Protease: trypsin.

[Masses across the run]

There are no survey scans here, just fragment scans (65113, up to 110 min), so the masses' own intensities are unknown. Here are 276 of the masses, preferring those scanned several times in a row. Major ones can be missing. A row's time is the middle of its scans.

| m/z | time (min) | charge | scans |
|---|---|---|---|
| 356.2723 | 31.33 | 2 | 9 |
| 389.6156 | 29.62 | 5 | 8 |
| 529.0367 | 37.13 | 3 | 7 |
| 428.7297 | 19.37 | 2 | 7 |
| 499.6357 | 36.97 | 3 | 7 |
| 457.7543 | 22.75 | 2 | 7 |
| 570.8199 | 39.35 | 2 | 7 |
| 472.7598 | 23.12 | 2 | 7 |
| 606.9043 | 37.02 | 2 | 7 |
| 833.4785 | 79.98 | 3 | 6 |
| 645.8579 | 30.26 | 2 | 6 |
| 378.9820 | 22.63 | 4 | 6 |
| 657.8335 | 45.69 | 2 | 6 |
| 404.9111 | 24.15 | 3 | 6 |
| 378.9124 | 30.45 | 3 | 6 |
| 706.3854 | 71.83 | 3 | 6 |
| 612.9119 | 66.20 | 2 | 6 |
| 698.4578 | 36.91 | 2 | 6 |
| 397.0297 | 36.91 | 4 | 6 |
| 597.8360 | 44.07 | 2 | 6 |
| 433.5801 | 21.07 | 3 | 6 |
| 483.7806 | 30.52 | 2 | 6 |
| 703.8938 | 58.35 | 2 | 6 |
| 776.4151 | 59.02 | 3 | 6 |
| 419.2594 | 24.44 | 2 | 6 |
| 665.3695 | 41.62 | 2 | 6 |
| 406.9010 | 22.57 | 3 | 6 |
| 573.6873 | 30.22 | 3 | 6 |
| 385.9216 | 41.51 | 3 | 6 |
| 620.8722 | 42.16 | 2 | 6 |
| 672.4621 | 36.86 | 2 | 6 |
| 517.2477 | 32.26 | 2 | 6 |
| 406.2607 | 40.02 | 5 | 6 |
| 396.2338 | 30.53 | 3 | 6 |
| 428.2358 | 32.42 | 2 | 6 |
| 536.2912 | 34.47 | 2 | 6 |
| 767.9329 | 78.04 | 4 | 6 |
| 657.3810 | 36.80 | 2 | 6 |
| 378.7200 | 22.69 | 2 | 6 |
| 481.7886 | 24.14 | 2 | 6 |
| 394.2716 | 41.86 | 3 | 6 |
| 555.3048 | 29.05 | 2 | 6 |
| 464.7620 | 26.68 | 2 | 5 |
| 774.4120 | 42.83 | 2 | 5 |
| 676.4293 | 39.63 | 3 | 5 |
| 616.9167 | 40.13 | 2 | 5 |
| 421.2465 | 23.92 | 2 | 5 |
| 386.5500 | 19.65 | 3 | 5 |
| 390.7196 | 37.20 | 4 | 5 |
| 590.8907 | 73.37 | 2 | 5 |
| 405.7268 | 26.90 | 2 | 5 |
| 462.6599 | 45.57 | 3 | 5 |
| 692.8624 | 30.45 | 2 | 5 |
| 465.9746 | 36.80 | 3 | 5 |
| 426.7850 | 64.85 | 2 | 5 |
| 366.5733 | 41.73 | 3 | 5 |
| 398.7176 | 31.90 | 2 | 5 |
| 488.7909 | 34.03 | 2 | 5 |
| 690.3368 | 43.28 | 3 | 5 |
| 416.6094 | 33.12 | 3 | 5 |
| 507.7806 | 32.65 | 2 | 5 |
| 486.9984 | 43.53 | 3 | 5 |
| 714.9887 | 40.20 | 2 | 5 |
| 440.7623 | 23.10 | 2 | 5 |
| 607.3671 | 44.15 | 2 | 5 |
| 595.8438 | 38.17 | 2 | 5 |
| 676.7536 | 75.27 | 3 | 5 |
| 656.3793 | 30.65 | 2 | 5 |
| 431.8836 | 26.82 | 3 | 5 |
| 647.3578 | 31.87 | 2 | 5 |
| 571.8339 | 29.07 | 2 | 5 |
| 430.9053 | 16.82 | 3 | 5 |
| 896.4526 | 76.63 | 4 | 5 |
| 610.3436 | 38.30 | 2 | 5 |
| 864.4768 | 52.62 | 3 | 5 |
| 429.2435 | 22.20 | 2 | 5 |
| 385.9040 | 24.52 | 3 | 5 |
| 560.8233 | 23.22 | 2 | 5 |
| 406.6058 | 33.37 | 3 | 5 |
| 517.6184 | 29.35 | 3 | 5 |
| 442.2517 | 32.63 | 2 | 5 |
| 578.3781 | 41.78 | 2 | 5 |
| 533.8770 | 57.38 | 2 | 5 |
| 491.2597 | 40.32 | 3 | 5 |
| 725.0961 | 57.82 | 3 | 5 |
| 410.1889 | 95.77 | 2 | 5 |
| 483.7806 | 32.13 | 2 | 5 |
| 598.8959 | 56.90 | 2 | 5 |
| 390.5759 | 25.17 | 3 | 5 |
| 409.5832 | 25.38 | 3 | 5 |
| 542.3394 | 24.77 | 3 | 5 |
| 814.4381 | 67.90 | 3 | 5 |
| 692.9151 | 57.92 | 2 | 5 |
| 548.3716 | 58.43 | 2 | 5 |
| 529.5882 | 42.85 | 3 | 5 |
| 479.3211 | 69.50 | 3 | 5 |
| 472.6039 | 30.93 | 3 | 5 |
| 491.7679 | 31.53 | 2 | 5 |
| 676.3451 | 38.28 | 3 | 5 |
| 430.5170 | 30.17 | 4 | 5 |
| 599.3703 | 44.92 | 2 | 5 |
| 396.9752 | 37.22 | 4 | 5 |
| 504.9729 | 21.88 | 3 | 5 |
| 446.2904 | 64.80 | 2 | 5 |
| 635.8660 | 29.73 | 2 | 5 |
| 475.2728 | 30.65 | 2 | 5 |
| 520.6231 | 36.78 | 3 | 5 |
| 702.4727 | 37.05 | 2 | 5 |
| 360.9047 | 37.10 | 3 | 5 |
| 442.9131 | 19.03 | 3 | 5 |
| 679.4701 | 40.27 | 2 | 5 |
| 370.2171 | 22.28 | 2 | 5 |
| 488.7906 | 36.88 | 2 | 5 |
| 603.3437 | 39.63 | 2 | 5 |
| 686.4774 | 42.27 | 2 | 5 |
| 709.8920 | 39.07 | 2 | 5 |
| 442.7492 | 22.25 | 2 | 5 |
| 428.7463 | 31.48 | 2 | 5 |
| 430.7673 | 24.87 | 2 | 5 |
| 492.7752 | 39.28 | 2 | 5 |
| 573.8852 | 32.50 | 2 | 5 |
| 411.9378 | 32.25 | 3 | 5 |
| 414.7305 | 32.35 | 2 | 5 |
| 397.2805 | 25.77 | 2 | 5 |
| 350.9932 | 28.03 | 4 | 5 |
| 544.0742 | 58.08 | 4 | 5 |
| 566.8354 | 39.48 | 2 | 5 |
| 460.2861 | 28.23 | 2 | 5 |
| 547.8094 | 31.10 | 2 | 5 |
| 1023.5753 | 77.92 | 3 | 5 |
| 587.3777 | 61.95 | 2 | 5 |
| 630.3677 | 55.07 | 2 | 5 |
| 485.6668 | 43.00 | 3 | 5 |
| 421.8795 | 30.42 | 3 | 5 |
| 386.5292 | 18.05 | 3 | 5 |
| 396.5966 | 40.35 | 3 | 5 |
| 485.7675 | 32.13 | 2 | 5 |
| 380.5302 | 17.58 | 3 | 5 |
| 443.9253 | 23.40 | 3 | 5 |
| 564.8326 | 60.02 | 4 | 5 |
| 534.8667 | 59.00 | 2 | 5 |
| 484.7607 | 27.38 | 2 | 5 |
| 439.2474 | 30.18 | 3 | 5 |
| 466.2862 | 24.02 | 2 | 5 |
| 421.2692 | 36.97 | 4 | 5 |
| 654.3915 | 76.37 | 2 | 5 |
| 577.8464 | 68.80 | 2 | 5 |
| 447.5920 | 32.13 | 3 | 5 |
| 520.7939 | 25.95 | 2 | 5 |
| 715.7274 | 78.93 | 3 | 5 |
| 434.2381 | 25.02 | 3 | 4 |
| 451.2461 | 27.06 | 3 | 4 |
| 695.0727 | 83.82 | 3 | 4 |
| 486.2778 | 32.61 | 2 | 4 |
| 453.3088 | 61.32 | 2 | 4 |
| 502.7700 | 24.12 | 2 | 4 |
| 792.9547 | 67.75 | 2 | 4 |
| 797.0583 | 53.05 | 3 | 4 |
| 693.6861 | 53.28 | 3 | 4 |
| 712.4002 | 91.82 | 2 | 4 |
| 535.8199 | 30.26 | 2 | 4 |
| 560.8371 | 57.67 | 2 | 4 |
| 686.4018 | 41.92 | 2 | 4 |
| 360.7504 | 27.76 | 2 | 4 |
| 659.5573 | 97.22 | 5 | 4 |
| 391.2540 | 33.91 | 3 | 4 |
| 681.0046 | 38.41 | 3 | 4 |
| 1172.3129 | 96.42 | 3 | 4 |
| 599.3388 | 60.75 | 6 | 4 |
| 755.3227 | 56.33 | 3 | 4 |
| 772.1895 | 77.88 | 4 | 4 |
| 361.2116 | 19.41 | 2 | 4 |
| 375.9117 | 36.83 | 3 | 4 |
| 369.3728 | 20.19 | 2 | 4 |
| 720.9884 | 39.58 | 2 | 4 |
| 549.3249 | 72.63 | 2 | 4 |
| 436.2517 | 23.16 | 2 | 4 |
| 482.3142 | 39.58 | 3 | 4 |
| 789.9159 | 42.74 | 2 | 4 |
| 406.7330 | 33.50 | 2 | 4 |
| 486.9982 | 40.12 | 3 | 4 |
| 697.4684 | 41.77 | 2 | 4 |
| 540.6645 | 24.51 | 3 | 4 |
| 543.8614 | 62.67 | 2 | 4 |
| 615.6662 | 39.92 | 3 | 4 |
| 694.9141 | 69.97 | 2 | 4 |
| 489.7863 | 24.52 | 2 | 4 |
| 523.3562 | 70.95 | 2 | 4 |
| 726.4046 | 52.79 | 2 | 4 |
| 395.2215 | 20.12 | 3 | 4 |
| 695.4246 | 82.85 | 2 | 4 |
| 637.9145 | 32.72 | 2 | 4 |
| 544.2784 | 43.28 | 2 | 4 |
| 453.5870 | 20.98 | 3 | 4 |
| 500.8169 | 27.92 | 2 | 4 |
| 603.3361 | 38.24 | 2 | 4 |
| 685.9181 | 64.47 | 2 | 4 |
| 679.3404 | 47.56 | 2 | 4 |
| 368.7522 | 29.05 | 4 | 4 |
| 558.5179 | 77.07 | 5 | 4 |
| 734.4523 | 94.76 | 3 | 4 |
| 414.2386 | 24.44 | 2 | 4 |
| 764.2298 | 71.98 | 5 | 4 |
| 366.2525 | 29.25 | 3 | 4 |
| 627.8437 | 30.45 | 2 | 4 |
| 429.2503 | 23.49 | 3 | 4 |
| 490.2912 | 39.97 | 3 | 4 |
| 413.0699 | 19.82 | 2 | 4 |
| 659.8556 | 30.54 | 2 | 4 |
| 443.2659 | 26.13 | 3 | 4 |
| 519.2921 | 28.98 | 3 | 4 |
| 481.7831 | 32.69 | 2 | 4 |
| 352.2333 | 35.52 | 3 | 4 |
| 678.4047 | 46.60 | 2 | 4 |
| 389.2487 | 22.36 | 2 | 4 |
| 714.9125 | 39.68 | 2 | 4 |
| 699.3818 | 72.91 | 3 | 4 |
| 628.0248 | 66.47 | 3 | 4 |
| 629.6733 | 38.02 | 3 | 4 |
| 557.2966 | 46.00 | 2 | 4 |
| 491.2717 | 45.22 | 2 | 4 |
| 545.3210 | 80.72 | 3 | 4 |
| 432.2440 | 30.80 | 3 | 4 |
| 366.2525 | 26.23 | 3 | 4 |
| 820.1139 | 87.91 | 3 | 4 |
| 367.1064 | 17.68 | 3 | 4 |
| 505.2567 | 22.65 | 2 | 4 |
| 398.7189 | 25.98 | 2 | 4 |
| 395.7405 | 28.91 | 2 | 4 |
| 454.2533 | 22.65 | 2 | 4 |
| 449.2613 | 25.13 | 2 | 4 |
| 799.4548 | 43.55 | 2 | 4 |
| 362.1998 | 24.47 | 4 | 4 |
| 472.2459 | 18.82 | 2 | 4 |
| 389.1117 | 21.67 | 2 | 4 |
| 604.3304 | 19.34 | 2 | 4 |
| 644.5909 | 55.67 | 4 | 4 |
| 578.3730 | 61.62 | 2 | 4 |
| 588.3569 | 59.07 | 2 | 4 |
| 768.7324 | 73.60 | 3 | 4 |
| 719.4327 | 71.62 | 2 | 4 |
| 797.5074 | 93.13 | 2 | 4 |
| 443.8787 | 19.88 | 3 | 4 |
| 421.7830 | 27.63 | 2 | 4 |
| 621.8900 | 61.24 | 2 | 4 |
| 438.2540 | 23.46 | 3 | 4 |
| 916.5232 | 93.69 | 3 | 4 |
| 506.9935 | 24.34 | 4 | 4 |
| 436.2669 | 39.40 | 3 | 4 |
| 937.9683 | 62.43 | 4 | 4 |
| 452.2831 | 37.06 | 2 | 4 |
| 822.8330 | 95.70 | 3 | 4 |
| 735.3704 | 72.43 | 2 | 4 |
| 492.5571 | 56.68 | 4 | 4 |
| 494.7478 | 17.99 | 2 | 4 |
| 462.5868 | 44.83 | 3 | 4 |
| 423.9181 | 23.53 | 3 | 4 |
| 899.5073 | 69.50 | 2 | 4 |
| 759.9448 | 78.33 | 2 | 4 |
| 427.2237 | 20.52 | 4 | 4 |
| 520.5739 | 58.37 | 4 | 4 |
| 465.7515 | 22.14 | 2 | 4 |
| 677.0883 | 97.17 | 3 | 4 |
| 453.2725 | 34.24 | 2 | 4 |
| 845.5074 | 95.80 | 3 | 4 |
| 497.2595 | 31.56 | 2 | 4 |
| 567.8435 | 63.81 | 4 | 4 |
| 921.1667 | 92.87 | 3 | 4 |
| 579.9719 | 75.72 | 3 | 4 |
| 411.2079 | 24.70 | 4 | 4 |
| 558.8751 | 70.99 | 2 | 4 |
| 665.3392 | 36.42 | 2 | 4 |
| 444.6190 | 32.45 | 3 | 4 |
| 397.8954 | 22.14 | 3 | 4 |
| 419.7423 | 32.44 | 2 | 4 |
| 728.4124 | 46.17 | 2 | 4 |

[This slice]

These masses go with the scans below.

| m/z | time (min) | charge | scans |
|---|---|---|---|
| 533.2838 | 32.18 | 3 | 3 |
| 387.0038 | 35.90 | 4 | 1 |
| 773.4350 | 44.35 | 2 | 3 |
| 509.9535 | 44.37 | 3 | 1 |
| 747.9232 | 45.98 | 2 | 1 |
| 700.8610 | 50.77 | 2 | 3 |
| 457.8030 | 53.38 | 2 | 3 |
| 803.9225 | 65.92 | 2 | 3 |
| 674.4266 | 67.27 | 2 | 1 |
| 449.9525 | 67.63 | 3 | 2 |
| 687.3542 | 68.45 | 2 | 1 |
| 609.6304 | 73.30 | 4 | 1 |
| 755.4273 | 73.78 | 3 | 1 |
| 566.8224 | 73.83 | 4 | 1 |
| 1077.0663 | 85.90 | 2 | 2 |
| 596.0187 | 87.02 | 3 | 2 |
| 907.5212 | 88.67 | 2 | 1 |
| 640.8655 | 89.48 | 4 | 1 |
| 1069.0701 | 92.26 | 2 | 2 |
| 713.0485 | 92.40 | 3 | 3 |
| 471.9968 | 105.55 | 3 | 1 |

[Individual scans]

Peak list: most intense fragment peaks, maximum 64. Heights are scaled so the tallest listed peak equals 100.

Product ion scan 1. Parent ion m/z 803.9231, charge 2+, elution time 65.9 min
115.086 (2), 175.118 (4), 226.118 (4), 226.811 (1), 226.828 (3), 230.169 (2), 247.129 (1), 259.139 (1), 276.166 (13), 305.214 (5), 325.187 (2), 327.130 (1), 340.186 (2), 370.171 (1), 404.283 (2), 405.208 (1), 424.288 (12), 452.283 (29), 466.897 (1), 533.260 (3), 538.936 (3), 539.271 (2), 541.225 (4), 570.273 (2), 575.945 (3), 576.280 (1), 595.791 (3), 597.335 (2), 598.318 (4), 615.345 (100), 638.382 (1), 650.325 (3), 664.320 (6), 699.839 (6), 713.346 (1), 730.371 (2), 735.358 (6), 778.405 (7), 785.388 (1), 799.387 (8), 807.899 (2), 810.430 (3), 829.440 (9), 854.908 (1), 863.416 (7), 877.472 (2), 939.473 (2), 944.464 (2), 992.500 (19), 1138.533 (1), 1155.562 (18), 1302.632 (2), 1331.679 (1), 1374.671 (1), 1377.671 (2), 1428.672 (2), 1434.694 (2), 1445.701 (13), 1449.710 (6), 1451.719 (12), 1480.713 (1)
Assignments:
y1: 175.12
y2: 276.17
y3: 405.21
y5: 615.35
y6: 730.37
y7: 829.44
y8: 944.46
y10: 1155.56
b1: 452.28
b4: 778.41
b5: 877.47
b6: 992.50
b9: 1331.68
y2-NH3: 259.14
y5-H2O: 597.34
y5-NH3: 598.32
y6-NH3: 713.35
y10-NH3: 1138.53
a1: 424.29
internal PND: 327.13
internal PIE: 340.19
internal PNDVD: 541.23
intact tag: 305.21
Candidate sequences:
- (tmtpro)-FPNDVDPIETR - 99%

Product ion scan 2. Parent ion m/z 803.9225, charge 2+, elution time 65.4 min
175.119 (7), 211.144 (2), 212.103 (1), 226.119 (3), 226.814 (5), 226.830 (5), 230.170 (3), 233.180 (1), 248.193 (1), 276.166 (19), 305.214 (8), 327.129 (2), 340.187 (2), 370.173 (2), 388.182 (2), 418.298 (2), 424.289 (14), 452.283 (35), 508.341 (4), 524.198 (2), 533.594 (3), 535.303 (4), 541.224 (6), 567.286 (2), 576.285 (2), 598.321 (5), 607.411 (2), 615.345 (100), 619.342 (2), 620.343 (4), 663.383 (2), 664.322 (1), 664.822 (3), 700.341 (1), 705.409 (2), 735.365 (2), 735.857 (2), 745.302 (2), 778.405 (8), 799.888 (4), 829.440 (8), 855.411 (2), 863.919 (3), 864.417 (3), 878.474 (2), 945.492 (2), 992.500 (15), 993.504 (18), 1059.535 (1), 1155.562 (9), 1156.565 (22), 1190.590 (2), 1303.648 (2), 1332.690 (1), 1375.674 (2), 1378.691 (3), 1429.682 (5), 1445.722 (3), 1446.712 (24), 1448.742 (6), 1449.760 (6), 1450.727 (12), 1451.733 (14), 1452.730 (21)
Same precursor as scan 1 and at about the same time. Recurring here: that scan's b1, b4, b6, y1, y2, y5, y7 and y10.
Assignments:
y1: 175.12
y2: 276.17
y5: 615.35
y7: 829.44
y10: 1155.56
b1: 452.28
b3: 663.38
b4: 778.41
b6: 992.50
y3-NH3: 388.18
y5-NH3: 598.32
a1: 424.29
internal PI: 211.14
internal PN: 212.10
internal PND: 327.13
internal PIE: 340.19
internal PNDVD: 541.22
intact tag: 305.21
b6 M+1: 993.50
Candidate sequences:
- (tmtpro)-FPNDVDPIETR - 99%

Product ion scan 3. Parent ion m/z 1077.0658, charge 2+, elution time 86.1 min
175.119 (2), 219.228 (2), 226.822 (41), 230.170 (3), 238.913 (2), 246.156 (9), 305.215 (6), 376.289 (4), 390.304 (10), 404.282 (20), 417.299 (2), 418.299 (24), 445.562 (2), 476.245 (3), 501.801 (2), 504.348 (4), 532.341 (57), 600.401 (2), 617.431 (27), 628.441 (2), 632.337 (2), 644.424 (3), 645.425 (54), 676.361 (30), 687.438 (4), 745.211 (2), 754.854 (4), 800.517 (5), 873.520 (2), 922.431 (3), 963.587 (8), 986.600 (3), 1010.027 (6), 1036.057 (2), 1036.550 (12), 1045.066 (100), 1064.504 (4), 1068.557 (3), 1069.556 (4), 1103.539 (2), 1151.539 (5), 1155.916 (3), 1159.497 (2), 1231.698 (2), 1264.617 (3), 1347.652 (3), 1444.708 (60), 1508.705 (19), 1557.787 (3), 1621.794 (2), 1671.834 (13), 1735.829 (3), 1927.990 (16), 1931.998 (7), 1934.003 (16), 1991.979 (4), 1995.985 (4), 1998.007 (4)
Assignments:
y1: 175.12
y2: 246.16
y4: 476.25
y6: 676.36
y8: 922.43
y10: 1064.50
y11: 1151.54
y12: 1264.62
y14: 1508.71
y14++: 754.85
y15: 1621.79
y16: 1735.83
b1: 418.30
b2: 532.34
b3: 645.43
b9: 1231.70
y13-CH4SO: 1347.65
y14-CH4SO: 1444.71
y15-CH4SO: 1557.79
y16-CH4SO: 1671.83
a1: 390.30
a2: 504.35
a3: 617.43
prec-CH4SO++: 1045.07
prec-NH3++: 1068.56
intact tag: 305.22
Candidate sequences:
- (tmtpro)-LNIPM(ox)LSAAMDTVTEAR - 99%

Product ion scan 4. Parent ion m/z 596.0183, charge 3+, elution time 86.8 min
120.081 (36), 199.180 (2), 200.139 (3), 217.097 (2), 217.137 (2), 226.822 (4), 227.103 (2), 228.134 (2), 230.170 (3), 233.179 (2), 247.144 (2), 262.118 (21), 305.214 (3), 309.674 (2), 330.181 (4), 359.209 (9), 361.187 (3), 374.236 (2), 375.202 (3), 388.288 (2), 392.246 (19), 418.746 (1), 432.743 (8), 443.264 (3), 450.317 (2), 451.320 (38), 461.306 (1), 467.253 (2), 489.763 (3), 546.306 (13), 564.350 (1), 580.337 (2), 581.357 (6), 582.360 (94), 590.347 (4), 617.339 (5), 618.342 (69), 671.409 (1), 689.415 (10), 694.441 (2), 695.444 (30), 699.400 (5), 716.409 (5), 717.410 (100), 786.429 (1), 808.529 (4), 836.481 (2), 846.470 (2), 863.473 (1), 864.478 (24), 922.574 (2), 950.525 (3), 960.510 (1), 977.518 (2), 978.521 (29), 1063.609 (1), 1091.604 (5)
Assignments:
y1: 451.32
y2: 582.36
y3: 695.44
y4: 808.53
y5: 922.57
b1: 392.25
b3: 618.34
b4: 717.41
b5: 864.48
b6: 978.52
b7: 1091.60
y2-H2O: 564.35
b4-H2O: 699.40
b5-H2O: 846.47
b6-H2O: 960.51
a2: 461.31
a4: 689.42
a5: 836.48
a6: 950.53
a7: 1063.61
prec-NH3+++: 590.35
internal NL-CO: 200.14
internal PE: 227.10
internal NL: 228.13
internal VF: 247.14
internal FN: 262.12
internal VFN: 361.19
internal FNL: 375.20
imm(F): 120.08
intact tag: 305.21
Candidate sequences:
- (tmtpro)-SPEVFNLIMK(tmtpro) - 99%

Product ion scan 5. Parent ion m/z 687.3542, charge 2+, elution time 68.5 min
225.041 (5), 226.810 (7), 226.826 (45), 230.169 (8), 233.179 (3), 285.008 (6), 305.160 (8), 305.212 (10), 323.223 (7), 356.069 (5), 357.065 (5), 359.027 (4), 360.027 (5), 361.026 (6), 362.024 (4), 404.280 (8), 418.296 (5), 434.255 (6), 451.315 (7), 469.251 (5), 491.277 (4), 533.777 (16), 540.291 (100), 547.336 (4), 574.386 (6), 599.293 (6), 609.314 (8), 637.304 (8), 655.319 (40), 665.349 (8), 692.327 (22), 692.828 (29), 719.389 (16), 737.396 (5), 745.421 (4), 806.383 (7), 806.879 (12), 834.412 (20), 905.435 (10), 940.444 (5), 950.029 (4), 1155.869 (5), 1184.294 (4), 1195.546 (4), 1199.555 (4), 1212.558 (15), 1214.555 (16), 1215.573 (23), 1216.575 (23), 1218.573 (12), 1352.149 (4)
Assignments:
y3: 469.25
y4: 540.29
y5: 655.32
y8: 940.44
b1: 434.26
b2: 491.28
b4: 719.39
b5: 834.41
y2-NH3: 305.16
intact tag: 305.21
Candidate sequences:
- (tmtpro)-EGLDN(deam)AFFR - 99%

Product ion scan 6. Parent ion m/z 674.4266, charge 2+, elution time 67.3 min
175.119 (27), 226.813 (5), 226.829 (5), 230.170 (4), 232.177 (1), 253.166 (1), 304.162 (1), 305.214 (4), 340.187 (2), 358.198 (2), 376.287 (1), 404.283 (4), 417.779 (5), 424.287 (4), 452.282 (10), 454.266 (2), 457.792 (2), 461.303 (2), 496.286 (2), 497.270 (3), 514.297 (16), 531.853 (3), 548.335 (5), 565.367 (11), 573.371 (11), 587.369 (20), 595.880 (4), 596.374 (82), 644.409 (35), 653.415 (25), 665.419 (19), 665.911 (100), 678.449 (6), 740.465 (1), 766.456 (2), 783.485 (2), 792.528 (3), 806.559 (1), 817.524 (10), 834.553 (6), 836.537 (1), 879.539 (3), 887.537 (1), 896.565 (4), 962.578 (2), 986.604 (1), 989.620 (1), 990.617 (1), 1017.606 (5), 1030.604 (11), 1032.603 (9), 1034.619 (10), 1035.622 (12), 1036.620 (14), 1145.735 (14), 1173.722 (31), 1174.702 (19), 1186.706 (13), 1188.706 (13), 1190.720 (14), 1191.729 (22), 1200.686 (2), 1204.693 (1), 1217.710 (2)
Assignments:
y1: 175.12
y2: 304.16
y4: 514.30
y6: 783.49
y7: 896.57
b1: 452.28
b2: 565.37
b3: 678.45
b4: 834.55
b4++: 417.78
b7: 1173.72
b7++: 587.37
y4-H2O: 496.29
y4-NH3: 497.27
y6-NH3: 766.46
y7-NH3: 879.54
b4-NH3: 817.52
b5-NH3++: 457.79
a1: 424.29
a4: 806.56
a7: 1145.74
prec-H2O++: 665.42
prec-NH3++: 665.91
internal PLE: 340.19
intact tag: 305.21
Candidate sequences:
- (tmtpro)-FIIRPLER - 98%

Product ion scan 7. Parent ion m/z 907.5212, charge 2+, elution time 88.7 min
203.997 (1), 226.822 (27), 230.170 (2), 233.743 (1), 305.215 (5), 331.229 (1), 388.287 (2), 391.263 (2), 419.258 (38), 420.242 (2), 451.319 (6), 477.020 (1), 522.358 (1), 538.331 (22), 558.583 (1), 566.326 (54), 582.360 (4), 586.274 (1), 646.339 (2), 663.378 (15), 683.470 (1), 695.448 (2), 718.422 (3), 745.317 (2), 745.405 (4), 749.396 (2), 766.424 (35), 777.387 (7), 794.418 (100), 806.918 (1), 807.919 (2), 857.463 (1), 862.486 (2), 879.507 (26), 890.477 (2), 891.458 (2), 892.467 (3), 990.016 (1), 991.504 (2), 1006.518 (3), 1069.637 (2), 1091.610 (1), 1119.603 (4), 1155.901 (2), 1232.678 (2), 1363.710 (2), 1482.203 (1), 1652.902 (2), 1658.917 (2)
Assignments:
y1: 451.32
y2: 582.36
y3: 695.45
y6: 1069.64
b1: 420.24
b3: 646.34
b4: 745.41
b5: 892.47
b6: 1006.52
b7: 1119.60
b8: 1232.68
b9: 1363.71
a7: 1091.61
intact tag: 305.22
Candidate sequences:
- (tmtpro)-S(fo)PEVFNLIMK(tmtpro) - 40%
- something else - 60%

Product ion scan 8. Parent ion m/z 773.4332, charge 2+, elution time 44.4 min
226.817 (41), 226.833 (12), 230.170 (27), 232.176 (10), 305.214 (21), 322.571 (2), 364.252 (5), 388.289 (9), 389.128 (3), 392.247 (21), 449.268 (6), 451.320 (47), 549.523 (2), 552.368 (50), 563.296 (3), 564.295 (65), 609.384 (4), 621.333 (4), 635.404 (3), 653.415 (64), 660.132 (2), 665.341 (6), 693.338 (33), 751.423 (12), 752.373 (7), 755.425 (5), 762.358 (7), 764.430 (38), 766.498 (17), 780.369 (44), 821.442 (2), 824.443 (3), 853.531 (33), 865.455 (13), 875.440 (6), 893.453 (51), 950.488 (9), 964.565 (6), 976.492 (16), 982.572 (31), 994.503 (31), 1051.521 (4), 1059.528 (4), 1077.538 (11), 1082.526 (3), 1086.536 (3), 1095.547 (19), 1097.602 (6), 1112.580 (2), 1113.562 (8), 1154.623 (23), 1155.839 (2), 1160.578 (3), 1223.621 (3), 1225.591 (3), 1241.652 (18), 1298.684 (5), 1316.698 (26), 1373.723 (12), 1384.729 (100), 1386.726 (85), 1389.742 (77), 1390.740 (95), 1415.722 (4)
Assignments:
y1: 451.32
y2: 552.37
y3: 653.42
y4: 766.50
y5: 853.53
y6: 982.57
y7: 1097.60
y8: 1154.62
b1: 392.25
b2: 449.27
b3: 564.30
b4: 693.34
b5: 780.37
b6: 893.45
b7: 994.50
b8: 1095.55
y3-H2O: 635.40
y6-H2O: 964.57
b5-H2O: 762.36
b6-H2O: 875.44
b7-H2O: 976.49
b8-H2O: 1077.54
a1: 364.25
a4: 665.34
a5: 752.37
a6: 865.46
prec-H2O++: 764.43
internal GDES: 389.13
intact tag: 305.21
Candidate sequences:
- (tmtpro)-SGDESLTTK(tmtpro) - 99%

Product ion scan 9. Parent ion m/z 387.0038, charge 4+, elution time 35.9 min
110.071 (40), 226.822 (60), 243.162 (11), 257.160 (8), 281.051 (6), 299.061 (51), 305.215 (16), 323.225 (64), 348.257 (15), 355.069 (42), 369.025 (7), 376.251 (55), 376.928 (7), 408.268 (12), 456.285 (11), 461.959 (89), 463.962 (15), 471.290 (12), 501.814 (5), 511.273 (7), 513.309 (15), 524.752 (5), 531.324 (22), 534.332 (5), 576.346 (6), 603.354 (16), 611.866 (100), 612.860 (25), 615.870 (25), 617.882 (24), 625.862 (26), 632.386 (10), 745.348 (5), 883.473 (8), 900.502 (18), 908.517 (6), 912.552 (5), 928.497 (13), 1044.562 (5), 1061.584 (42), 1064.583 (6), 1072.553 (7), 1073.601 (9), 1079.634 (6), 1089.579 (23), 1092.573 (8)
Assignments: none
Candidate sequences: not identified

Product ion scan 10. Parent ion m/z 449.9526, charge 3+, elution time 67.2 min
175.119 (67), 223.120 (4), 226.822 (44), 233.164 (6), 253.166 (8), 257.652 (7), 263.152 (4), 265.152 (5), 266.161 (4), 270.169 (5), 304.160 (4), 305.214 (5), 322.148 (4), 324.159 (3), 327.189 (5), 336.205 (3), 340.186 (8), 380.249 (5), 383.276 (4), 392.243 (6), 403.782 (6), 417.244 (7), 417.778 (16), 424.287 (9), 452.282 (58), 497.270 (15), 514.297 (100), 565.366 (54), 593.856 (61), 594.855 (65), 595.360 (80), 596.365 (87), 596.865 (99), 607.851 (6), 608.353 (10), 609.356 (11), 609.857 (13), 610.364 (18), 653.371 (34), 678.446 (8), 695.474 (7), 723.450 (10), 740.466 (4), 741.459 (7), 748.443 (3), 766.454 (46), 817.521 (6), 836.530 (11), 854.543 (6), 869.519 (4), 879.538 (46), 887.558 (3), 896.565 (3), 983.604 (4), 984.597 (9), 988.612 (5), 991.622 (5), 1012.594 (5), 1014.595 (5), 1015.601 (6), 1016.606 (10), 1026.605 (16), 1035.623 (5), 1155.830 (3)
Same neutral mass as scan 6, in a different charge state and at about the same time. Shared peaks include scan 6's b1, b2, b3, b4++, y1, y2, y4 and y7.
Assignments:
y1: 175.12
y2: 304.16
y3: 417.24
y4: 514.30
y4++: 257.65
y6++: 392.24
y7: 896.57
b1: 452.28
b2: 565.37
b3: 678.45
b4++: 417.78
y4-NH3: 497.27
y5-NH3: 653.37
y5-NH3++: 327.19
y6-NH3: 766.45
y7-NH3: 879.54
b4-NH3: 817.52
a1: 424.29
internal PLE: 340.19
internal IIR: 383.28
intact tag: 305.21
Candidate sequences:
- (tmtpro)-FIIRPLER - 99%

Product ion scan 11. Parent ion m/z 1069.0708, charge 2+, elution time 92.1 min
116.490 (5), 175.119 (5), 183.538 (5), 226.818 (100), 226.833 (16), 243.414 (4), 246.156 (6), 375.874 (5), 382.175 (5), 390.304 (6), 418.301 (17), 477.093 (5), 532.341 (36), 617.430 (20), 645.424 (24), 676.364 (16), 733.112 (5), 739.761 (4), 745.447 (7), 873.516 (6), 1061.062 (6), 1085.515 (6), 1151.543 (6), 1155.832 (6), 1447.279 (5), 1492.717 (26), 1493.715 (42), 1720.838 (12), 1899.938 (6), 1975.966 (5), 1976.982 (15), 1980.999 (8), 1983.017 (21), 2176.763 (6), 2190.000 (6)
Against scan 3, this peptide measures about 15.99 Da lighter. Shared peaks include that scan's b1, b2, b3, y1, y2, y6 and y11. Shifted by that mass: that scan's y14 to 1492.72.
Assignments:
y1: 175.12
y2: 246.16
y6: 676.36
y11: 1151.54
y14: 1492.72
b1: 418.30
b2: 532.34
b3: 645.42
b5: 873.52
a1: 390.30
a3: 617.43
y14 M+1: 1493.72
Candidate sequences:
- (tmtpro)-LNIPMLSAAMDTVTEAR - 99%

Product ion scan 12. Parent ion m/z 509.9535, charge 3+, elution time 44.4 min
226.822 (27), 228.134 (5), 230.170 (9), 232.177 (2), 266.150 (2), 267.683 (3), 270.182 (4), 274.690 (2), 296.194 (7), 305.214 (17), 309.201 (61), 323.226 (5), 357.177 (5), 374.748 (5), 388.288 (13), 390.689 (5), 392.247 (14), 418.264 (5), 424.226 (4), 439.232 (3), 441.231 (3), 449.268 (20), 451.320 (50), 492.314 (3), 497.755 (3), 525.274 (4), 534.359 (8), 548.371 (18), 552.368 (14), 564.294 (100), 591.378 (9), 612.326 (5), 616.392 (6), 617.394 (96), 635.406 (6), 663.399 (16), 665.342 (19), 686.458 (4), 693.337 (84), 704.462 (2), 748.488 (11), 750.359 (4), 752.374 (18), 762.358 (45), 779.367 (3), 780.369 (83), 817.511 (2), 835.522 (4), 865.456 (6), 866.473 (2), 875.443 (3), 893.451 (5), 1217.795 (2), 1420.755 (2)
Compared with scan 8, this peptide measures about 18.01 Da lighter. Shared peaks include that scan's b1, b2, b3, b4, b5, b6, y1 and y2. Moved by the same mass: scan 8's y3 to 635.41, y4 to 748.49, y5 to 835.52.
Assignments:
y1: 451.32
y2: 552.37
y3: 635.41
y4: 748.49
y4++: 374.75
y5: 835.52
y5++: 418.26
b1: 392.25
b2: 449.27
b3: 564.29
b4: 693.34
b5: 780.37
b6: 893.45
y2-H2O: 534.36
y2-H2O++: 267.68
y3-H2O: 617.39
y3-H2O++: 309.20
y5-H2O: 817.51
b5-H2O: 762.36
b6-H2O: 875.44
a4: 665.34
a5: 752.37
a6: 865.46
intact tag: 305.21
Candidate sequences:
- (tmtpro)-SGDESLT(-h2o)TK(tmtpro) - 60%
- (tmtpro)-SGDESLTT(-h2o)K(tmtpro) - 25%

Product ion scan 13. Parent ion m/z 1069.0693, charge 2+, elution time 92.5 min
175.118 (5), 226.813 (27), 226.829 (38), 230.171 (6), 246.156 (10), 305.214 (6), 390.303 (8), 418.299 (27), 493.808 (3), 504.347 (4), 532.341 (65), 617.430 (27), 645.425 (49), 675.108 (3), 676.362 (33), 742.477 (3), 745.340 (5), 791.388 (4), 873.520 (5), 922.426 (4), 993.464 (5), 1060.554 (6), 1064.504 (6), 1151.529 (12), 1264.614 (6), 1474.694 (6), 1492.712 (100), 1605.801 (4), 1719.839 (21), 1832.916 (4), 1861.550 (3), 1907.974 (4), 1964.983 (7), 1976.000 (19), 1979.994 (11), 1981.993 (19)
Same precursor as scan 11 and at about the same time. Recurring here: that scan's b2, b3, b5, y1, y2, y6, y11 and y14.
Assignments:
y1: 175.12
y2: 246.16
y6: 676.36
y7: 791.39
y8: 922.43
y9: 993.46
y10: 1064.50
y11: 1151.53
y12: 1264.61
y14: 1492.71
y15: 1605.80
y16: 1719.84
b1: 418.30
b2: 532.34
b3: 645.43
b4: 742.48
b5: 873.52
y14-H2O: 1474.69
a1: 390.30
a2: 504.35
a3: 617.43
prec-NH3++: 1060.55
intact tag: 305.21
Candidate sequences:
- (tmtpro)-LNIPMLSAAMDTVTEAR - 99%

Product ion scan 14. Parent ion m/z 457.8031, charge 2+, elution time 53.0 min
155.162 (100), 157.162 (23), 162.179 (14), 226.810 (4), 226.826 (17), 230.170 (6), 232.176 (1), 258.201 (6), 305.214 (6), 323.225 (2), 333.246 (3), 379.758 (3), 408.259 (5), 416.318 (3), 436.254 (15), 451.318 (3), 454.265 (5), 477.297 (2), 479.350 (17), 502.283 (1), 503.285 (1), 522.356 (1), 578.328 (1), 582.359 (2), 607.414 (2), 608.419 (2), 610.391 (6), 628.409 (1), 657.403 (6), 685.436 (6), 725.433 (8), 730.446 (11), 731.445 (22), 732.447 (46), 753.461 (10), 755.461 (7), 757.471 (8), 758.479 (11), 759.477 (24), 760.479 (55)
Assignments: none
Candidate sequences: no peptide assigned

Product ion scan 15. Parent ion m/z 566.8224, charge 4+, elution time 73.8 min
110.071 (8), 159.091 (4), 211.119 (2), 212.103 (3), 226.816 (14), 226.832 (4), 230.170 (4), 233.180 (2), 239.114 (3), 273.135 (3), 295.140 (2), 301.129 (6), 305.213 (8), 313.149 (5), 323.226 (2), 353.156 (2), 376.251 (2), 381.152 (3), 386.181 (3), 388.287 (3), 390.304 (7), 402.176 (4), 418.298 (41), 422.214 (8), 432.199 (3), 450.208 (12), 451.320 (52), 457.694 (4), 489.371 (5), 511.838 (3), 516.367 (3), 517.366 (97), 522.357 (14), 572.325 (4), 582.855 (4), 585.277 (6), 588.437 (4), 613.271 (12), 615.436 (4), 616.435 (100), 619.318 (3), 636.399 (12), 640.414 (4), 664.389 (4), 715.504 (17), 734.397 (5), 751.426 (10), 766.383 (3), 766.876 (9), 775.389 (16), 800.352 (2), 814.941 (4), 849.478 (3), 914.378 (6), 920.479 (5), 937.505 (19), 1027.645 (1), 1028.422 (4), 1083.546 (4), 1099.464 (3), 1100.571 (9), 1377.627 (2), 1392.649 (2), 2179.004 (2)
Assignments:
y1: 451.32
y2: 522.36
y3: 636.40
y4: 751.43
y5: 937.51
y6: 1100.57
y7++: 619.32
y10++: 775.39
b1: 418.30
b2: 517.37
b3: 616.44
b4: 715.50
b7: 1027.65
b8++: 582.86
b9++: 664.39
b11++: 814.94
y4-NH3: 734.40
y5-NH3: 920.48
y6-NH3: 1083.55
y10-H2O++: 766.38
y10-NH3++: 766.88
a1: 390.30
a2: 489.37
a3: 588.44
internal TH-CO: 211.12
internal PN: 212.10
internal TH: 239.11
internal HY-CO: 273.14
internal PNT-H2O: 295.14
internal HY: 301.13
internal PNT: 313.15
internal NTH: 353.16
internal THY: 402.18
internal PNTH: 450.21
internal PNTHY: 613.27
imm(H): 110.07
imm(W): 159.09
intact tag: 305.21
Candidate sequences:
- (tmtpro)-LVVVPNTHYWDNAK(tmtpro) - 99%

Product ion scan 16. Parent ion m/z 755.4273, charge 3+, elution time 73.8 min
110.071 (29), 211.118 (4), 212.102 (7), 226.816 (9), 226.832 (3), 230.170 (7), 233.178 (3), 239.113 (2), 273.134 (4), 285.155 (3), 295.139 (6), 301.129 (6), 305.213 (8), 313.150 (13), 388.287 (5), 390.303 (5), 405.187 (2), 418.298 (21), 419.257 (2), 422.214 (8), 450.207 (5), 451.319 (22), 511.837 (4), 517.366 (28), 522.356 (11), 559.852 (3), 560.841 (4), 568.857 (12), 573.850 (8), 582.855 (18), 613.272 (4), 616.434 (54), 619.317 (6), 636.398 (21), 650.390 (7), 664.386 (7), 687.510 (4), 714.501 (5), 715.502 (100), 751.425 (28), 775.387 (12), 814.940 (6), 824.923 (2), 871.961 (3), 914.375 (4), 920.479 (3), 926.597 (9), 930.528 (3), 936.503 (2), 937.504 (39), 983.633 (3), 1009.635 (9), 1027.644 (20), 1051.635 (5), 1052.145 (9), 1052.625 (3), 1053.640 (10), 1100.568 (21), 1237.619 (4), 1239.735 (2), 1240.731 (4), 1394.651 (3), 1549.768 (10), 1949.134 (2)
Same neutral mass as scan 15, at another charge and at about the same time. Recurring here: scan 15's y1, y2, y3, y4, y5, y6, y7++ and y10++.
Assignments:
y1: 451.32
y2: 522.36
y3: 636.40
y4: 751.43
y5: 937.50
y6: 1100.57
y7: 1237.62
y7++: 619.32
y10: 1549.77
y10++: 775.39
y11++: 824.92
b1: 418.30
b2: 517.37
b3: 616.43
b4: 715.50
b6: 926.60
b7: 1027.64
b8++: 582.86
b9++: 664.39
b11++: 814.94
b12++: 871.96
y5-NH3: 920.48
b7-H2O: 1009.64
b8-H2O++: 573.85
a1: 390.30
a4: 687.51
internal TH-CO: 211.12
internal PN: 212.10
internal TH: 239.11
internal HY-CO: 273.13
internal PNT-H2O: 295.14
internal HY: 301.13
internal PNT: 313.15
internal PNTH: 450.21
internal PNTHY: 613.27
imm(H): 110.07
intact tag: 305.21
Candidate sequences:
- (tmtpro)-LVVVPNTHYWDNAK(tmtpro) - 99%

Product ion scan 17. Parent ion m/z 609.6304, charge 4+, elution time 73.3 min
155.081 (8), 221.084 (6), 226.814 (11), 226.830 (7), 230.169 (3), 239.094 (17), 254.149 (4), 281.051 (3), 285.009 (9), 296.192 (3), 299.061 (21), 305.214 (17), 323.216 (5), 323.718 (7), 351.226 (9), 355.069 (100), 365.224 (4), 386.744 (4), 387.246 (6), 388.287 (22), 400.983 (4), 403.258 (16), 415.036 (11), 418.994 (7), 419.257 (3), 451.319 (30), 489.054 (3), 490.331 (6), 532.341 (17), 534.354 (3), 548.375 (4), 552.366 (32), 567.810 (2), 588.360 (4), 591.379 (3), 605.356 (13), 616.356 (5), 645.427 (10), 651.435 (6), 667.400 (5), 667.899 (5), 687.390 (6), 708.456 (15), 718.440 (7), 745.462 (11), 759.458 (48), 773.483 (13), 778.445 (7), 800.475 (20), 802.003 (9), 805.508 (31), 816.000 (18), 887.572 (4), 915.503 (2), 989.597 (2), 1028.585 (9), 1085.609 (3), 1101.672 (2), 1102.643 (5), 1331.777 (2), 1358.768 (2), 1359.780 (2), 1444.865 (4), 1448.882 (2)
Assignments:
y1: 451.32
y2: 552.37
y3: 651.44
y4: 708.46
y5: 805.51
y5++: 403.26
b5: 616.36
b6++: 365.22
b7: 800.48
b9: 1028.59
b10: 1085.61
b11++: 759.46
b12++: 816.00
y2-H2O: 534.35
a5: 588.36
internal PGV: 254.15
internal DGK(tmtpro): 605.36
internal LDGK(tmtpro): 718.44
intact tag: 305.21
Candidate sequences:
- IAFRQLALDGK(tmtpro)LPGVTK(tmtpro) - 99%

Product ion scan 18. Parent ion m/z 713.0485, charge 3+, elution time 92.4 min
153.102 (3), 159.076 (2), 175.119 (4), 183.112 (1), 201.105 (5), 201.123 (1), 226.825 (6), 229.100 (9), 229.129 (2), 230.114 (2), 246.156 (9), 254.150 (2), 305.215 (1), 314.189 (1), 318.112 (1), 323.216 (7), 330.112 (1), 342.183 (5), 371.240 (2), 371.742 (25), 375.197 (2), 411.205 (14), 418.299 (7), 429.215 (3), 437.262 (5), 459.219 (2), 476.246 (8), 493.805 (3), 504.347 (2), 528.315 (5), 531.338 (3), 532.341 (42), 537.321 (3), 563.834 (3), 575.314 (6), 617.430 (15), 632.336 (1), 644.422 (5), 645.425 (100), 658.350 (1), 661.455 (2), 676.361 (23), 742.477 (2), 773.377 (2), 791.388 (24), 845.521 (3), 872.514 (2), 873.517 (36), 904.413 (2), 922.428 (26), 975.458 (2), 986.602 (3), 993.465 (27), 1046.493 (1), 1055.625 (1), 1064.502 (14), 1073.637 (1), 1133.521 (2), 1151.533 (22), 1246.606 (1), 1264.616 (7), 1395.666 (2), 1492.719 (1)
Same neutral mass as scan 13, in a different charge state and at about the same time. Shared peaks include that scan's y6, y7, y8, y9, y10, y11, y12 and y14.
Assignments:
y1: 175.12
y2: 246.16
y3: 375.20
y4: 476.25
y5: 575.31
y6: 676.36
y7: 791.39
y8: 922.43
y9: 993.47
y10: 1064.50
y11: 1151.53
y12: 1264.62
y13: 1395.67
y14: 1492.72
b1: 418.30
b2: 532.34
b3: 645.43
b4: 742.48
b5: 873.52
b6: 986.60
b7: 1073.64
y2-NH3: 229.13
y4-NH3: 459.22
y4-NH3++: 230.11
y6-H2O: 658.35
y7-H2O: 773.38
y8-H2O: 904.41
y9-H2O: 975.46
y10-H2O: 1046.49
y11-H2O: 1133.52
y12-H2O: 1246.61
b7-H2O: 1055.63
a2: 504.35
a3: 617.43
a5: 845.52
internal SA: 159.08
internal LS-H2O: 183.11
internal PM-CO: 201.11
internal LS: 201.12
internal PM: 229.10
internal AMD: 318.11
internal IPM: 342.18
internal PMLS: 429.22
intact tag: 305.22
Candidate sequences:
- (tmtpro)-LNIPMLSAAMDTVTEAR - 99%

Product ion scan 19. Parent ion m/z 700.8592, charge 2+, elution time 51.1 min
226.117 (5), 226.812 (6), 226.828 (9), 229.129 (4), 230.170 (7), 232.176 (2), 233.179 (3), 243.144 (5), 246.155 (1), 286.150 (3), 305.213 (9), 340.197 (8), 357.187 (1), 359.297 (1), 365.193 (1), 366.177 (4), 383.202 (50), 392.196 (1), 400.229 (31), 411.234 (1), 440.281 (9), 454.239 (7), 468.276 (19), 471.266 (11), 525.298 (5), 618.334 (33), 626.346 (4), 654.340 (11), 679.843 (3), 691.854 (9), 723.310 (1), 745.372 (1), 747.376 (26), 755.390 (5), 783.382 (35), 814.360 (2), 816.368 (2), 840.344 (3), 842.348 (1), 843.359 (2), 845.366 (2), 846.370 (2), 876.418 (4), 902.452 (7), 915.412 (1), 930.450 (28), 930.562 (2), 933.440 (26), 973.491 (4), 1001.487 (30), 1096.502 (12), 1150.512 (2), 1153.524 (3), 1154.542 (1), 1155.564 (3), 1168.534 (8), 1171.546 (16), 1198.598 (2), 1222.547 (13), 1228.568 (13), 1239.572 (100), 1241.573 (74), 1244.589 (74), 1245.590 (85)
Assignments:
y2: 246.16
y4: 400.23
y5: 471.27
y6: 618.33
y7: 747.38
y8: 876.42
y9: 933.44
b1: 468.28
b2: 525.30
b3: 654.34
b4: 783.38
b5: 930.45
b6: 1001.49
b8: 1155.56
y2-NH3: 229.13
y3-NH3: 286.15
y4-NH3: 383.20
y5-NH3: 454.24
a1: 440.28
a3: 626.35
a4: 755.39
a5: 902.45
a6: 973.49
prec-H2O++: 691.85
internal APG: 226.12
intact tag: 305.21
Candidate sequences:
- (tmtpro)-YGEEFAPGAR - 99%

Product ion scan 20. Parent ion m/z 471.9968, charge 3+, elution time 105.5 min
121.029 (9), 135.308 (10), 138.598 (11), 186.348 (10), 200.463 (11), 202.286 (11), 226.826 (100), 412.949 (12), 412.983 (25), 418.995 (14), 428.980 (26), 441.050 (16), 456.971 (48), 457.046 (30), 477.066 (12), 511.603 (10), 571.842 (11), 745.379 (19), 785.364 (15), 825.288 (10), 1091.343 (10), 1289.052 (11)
Assignments: none
Candidate sequences: no reliable match

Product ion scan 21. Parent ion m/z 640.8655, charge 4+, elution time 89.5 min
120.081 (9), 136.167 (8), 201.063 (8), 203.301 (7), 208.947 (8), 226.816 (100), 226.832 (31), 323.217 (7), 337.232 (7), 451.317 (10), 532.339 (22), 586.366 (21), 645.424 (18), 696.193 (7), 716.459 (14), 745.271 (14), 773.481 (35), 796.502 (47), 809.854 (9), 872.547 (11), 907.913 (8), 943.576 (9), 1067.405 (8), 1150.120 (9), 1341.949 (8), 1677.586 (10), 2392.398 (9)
Assignments:
y5: 586.37
y7: 796.50
y8: 943.58
b2: 532.34
b3: 645.42
b4: 716.46
b5: 773.48
b6: 872.55
imm(F): 120.08
Candidate sequences:
- (tmtpro)-LNLAGVSGSADLSQFPIALVQR - 90%

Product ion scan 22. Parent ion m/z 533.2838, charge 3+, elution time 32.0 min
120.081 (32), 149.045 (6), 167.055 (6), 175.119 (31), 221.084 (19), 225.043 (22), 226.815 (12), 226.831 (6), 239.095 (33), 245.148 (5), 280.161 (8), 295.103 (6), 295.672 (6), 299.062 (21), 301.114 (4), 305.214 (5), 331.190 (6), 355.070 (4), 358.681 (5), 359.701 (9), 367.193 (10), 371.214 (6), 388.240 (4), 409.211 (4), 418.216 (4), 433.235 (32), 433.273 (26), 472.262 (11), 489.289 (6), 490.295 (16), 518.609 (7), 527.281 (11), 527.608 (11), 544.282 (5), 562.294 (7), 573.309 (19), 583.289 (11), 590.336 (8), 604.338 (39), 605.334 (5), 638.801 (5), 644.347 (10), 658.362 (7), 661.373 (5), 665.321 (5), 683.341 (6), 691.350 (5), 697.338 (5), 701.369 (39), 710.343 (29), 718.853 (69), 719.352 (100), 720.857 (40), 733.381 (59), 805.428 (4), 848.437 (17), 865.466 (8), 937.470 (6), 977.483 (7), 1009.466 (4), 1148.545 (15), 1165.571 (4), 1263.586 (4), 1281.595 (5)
Assignments:
y1: 175.12
y3: 388.24
y4: 489.29
y4++: 245.15
y5: 590.34
y5++: 295.67
y6: 661.37
y6++: 331.19
y7++: 359.70
y8: 865.47
y8++: 433.24
y11: 1165.57
y11++: 583.29
b1: 433.27
b2: 490.30
b3: 604.34
b4: 733.38
b6: 937.47
y3-NH3: 371.21
y4-NH3: 472.26
y5-NH3: 573.31
y6-NH3: 644.35
y7-NH3: 701.37
y8-NH3: 848.44
y9-NH3: 977.48
y11-NH3: 1148.55
prec-H2O+++: 527.28
prec-NH3+++: 527.61
internal GNE: 301.11
imm(F): 120.08
intact tag: 305.21
Candidate sequences:
- (tmtpro)-QGNEFGATTGRR - 99%

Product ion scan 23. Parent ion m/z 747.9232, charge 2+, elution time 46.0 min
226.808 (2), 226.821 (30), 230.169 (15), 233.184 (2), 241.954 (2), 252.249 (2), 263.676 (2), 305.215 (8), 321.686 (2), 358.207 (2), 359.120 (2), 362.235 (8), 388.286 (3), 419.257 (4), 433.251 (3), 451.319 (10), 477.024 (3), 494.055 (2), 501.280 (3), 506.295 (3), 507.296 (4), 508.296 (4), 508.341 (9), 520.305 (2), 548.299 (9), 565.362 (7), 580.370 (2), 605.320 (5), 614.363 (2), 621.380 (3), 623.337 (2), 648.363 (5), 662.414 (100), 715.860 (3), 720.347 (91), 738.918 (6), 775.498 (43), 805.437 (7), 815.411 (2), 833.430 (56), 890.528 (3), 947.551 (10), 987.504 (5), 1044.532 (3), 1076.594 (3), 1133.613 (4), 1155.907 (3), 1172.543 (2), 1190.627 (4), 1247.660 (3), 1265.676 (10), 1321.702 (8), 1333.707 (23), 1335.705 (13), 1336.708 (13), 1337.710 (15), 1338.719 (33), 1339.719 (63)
Assignments:
y1: 451.32
y2: 508.34
y3: 565.36
y4: 662.41
y5: 775.50
y6: 890.53
y7: 947.55
y8: 1076.59
y9: 1133.61
b1: 362.24
b2: 419.26
b3: 548.30
b4: 605.32
b5: 720.35
b6: 833.43
b8: 987.50
b9: 1044.53
a3: 520.31
a6: 805.44
prec-H2O++: 738.92
internal GEGD: 359.12
intact tag: 305.22
Candidate sequences:
- (tmtpro)-GGEGDLPGGK(tmtpro) - 99%

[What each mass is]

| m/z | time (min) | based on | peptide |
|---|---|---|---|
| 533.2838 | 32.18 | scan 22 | (tmtpro)-QGNEFGATTGRR |
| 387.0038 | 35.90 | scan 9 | not assigned |
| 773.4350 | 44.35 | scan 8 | (tmtpro)-SGDESLTTK(tmtpro) |
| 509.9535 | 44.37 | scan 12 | (tmtpro)-SGDESLT(-h2o)TK(tmtpro) (site uncertain) |
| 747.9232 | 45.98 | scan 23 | (tmtpro)-GGEGDLPGGK(tmtpro) |
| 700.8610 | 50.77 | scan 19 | (tmtpro)-YGEEFAPGAR |
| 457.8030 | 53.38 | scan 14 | not assigned |
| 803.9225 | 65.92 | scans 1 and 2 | (tmtpro)-FPNDVDPIETR |
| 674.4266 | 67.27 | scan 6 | (tmtpro)-FIIRPLER |
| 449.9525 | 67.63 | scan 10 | (tmtpro)-FIIRPLER |
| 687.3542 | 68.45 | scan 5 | (tmtpro)-EGLDN(deam)AFFR |
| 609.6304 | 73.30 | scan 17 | IAFRQLALDGK(tmtpro)LPGVTK(tmtpro) |
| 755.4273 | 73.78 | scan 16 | (tmtpro)-LVVVPNTHYWDNAK(tmtpro) |
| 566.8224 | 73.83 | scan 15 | (tmtpro)-LVVVPNTHYWDNAK(tmtpro) |
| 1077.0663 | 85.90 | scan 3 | (tmtpro)-LNIPM(ox)LSAAMDTVTEAR |
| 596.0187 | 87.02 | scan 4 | (tmtpro)-SPEVFNLIMK(tmtpro) |
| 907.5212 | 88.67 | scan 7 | (tmtpro)-S(fo)PEVFNLIMK(tmtpro) (only a guess) |
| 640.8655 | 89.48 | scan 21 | (tmtpro)-LNLAGVSGSADLSQFPIALVQR |
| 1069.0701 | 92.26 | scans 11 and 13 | (tmtpro)-LNIPMLSAAMDTVTEAR |
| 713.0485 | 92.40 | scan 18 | (tmtpro)-LNIPMLSAAMDTVTEAR |
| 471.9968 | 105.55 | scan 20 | not assigned |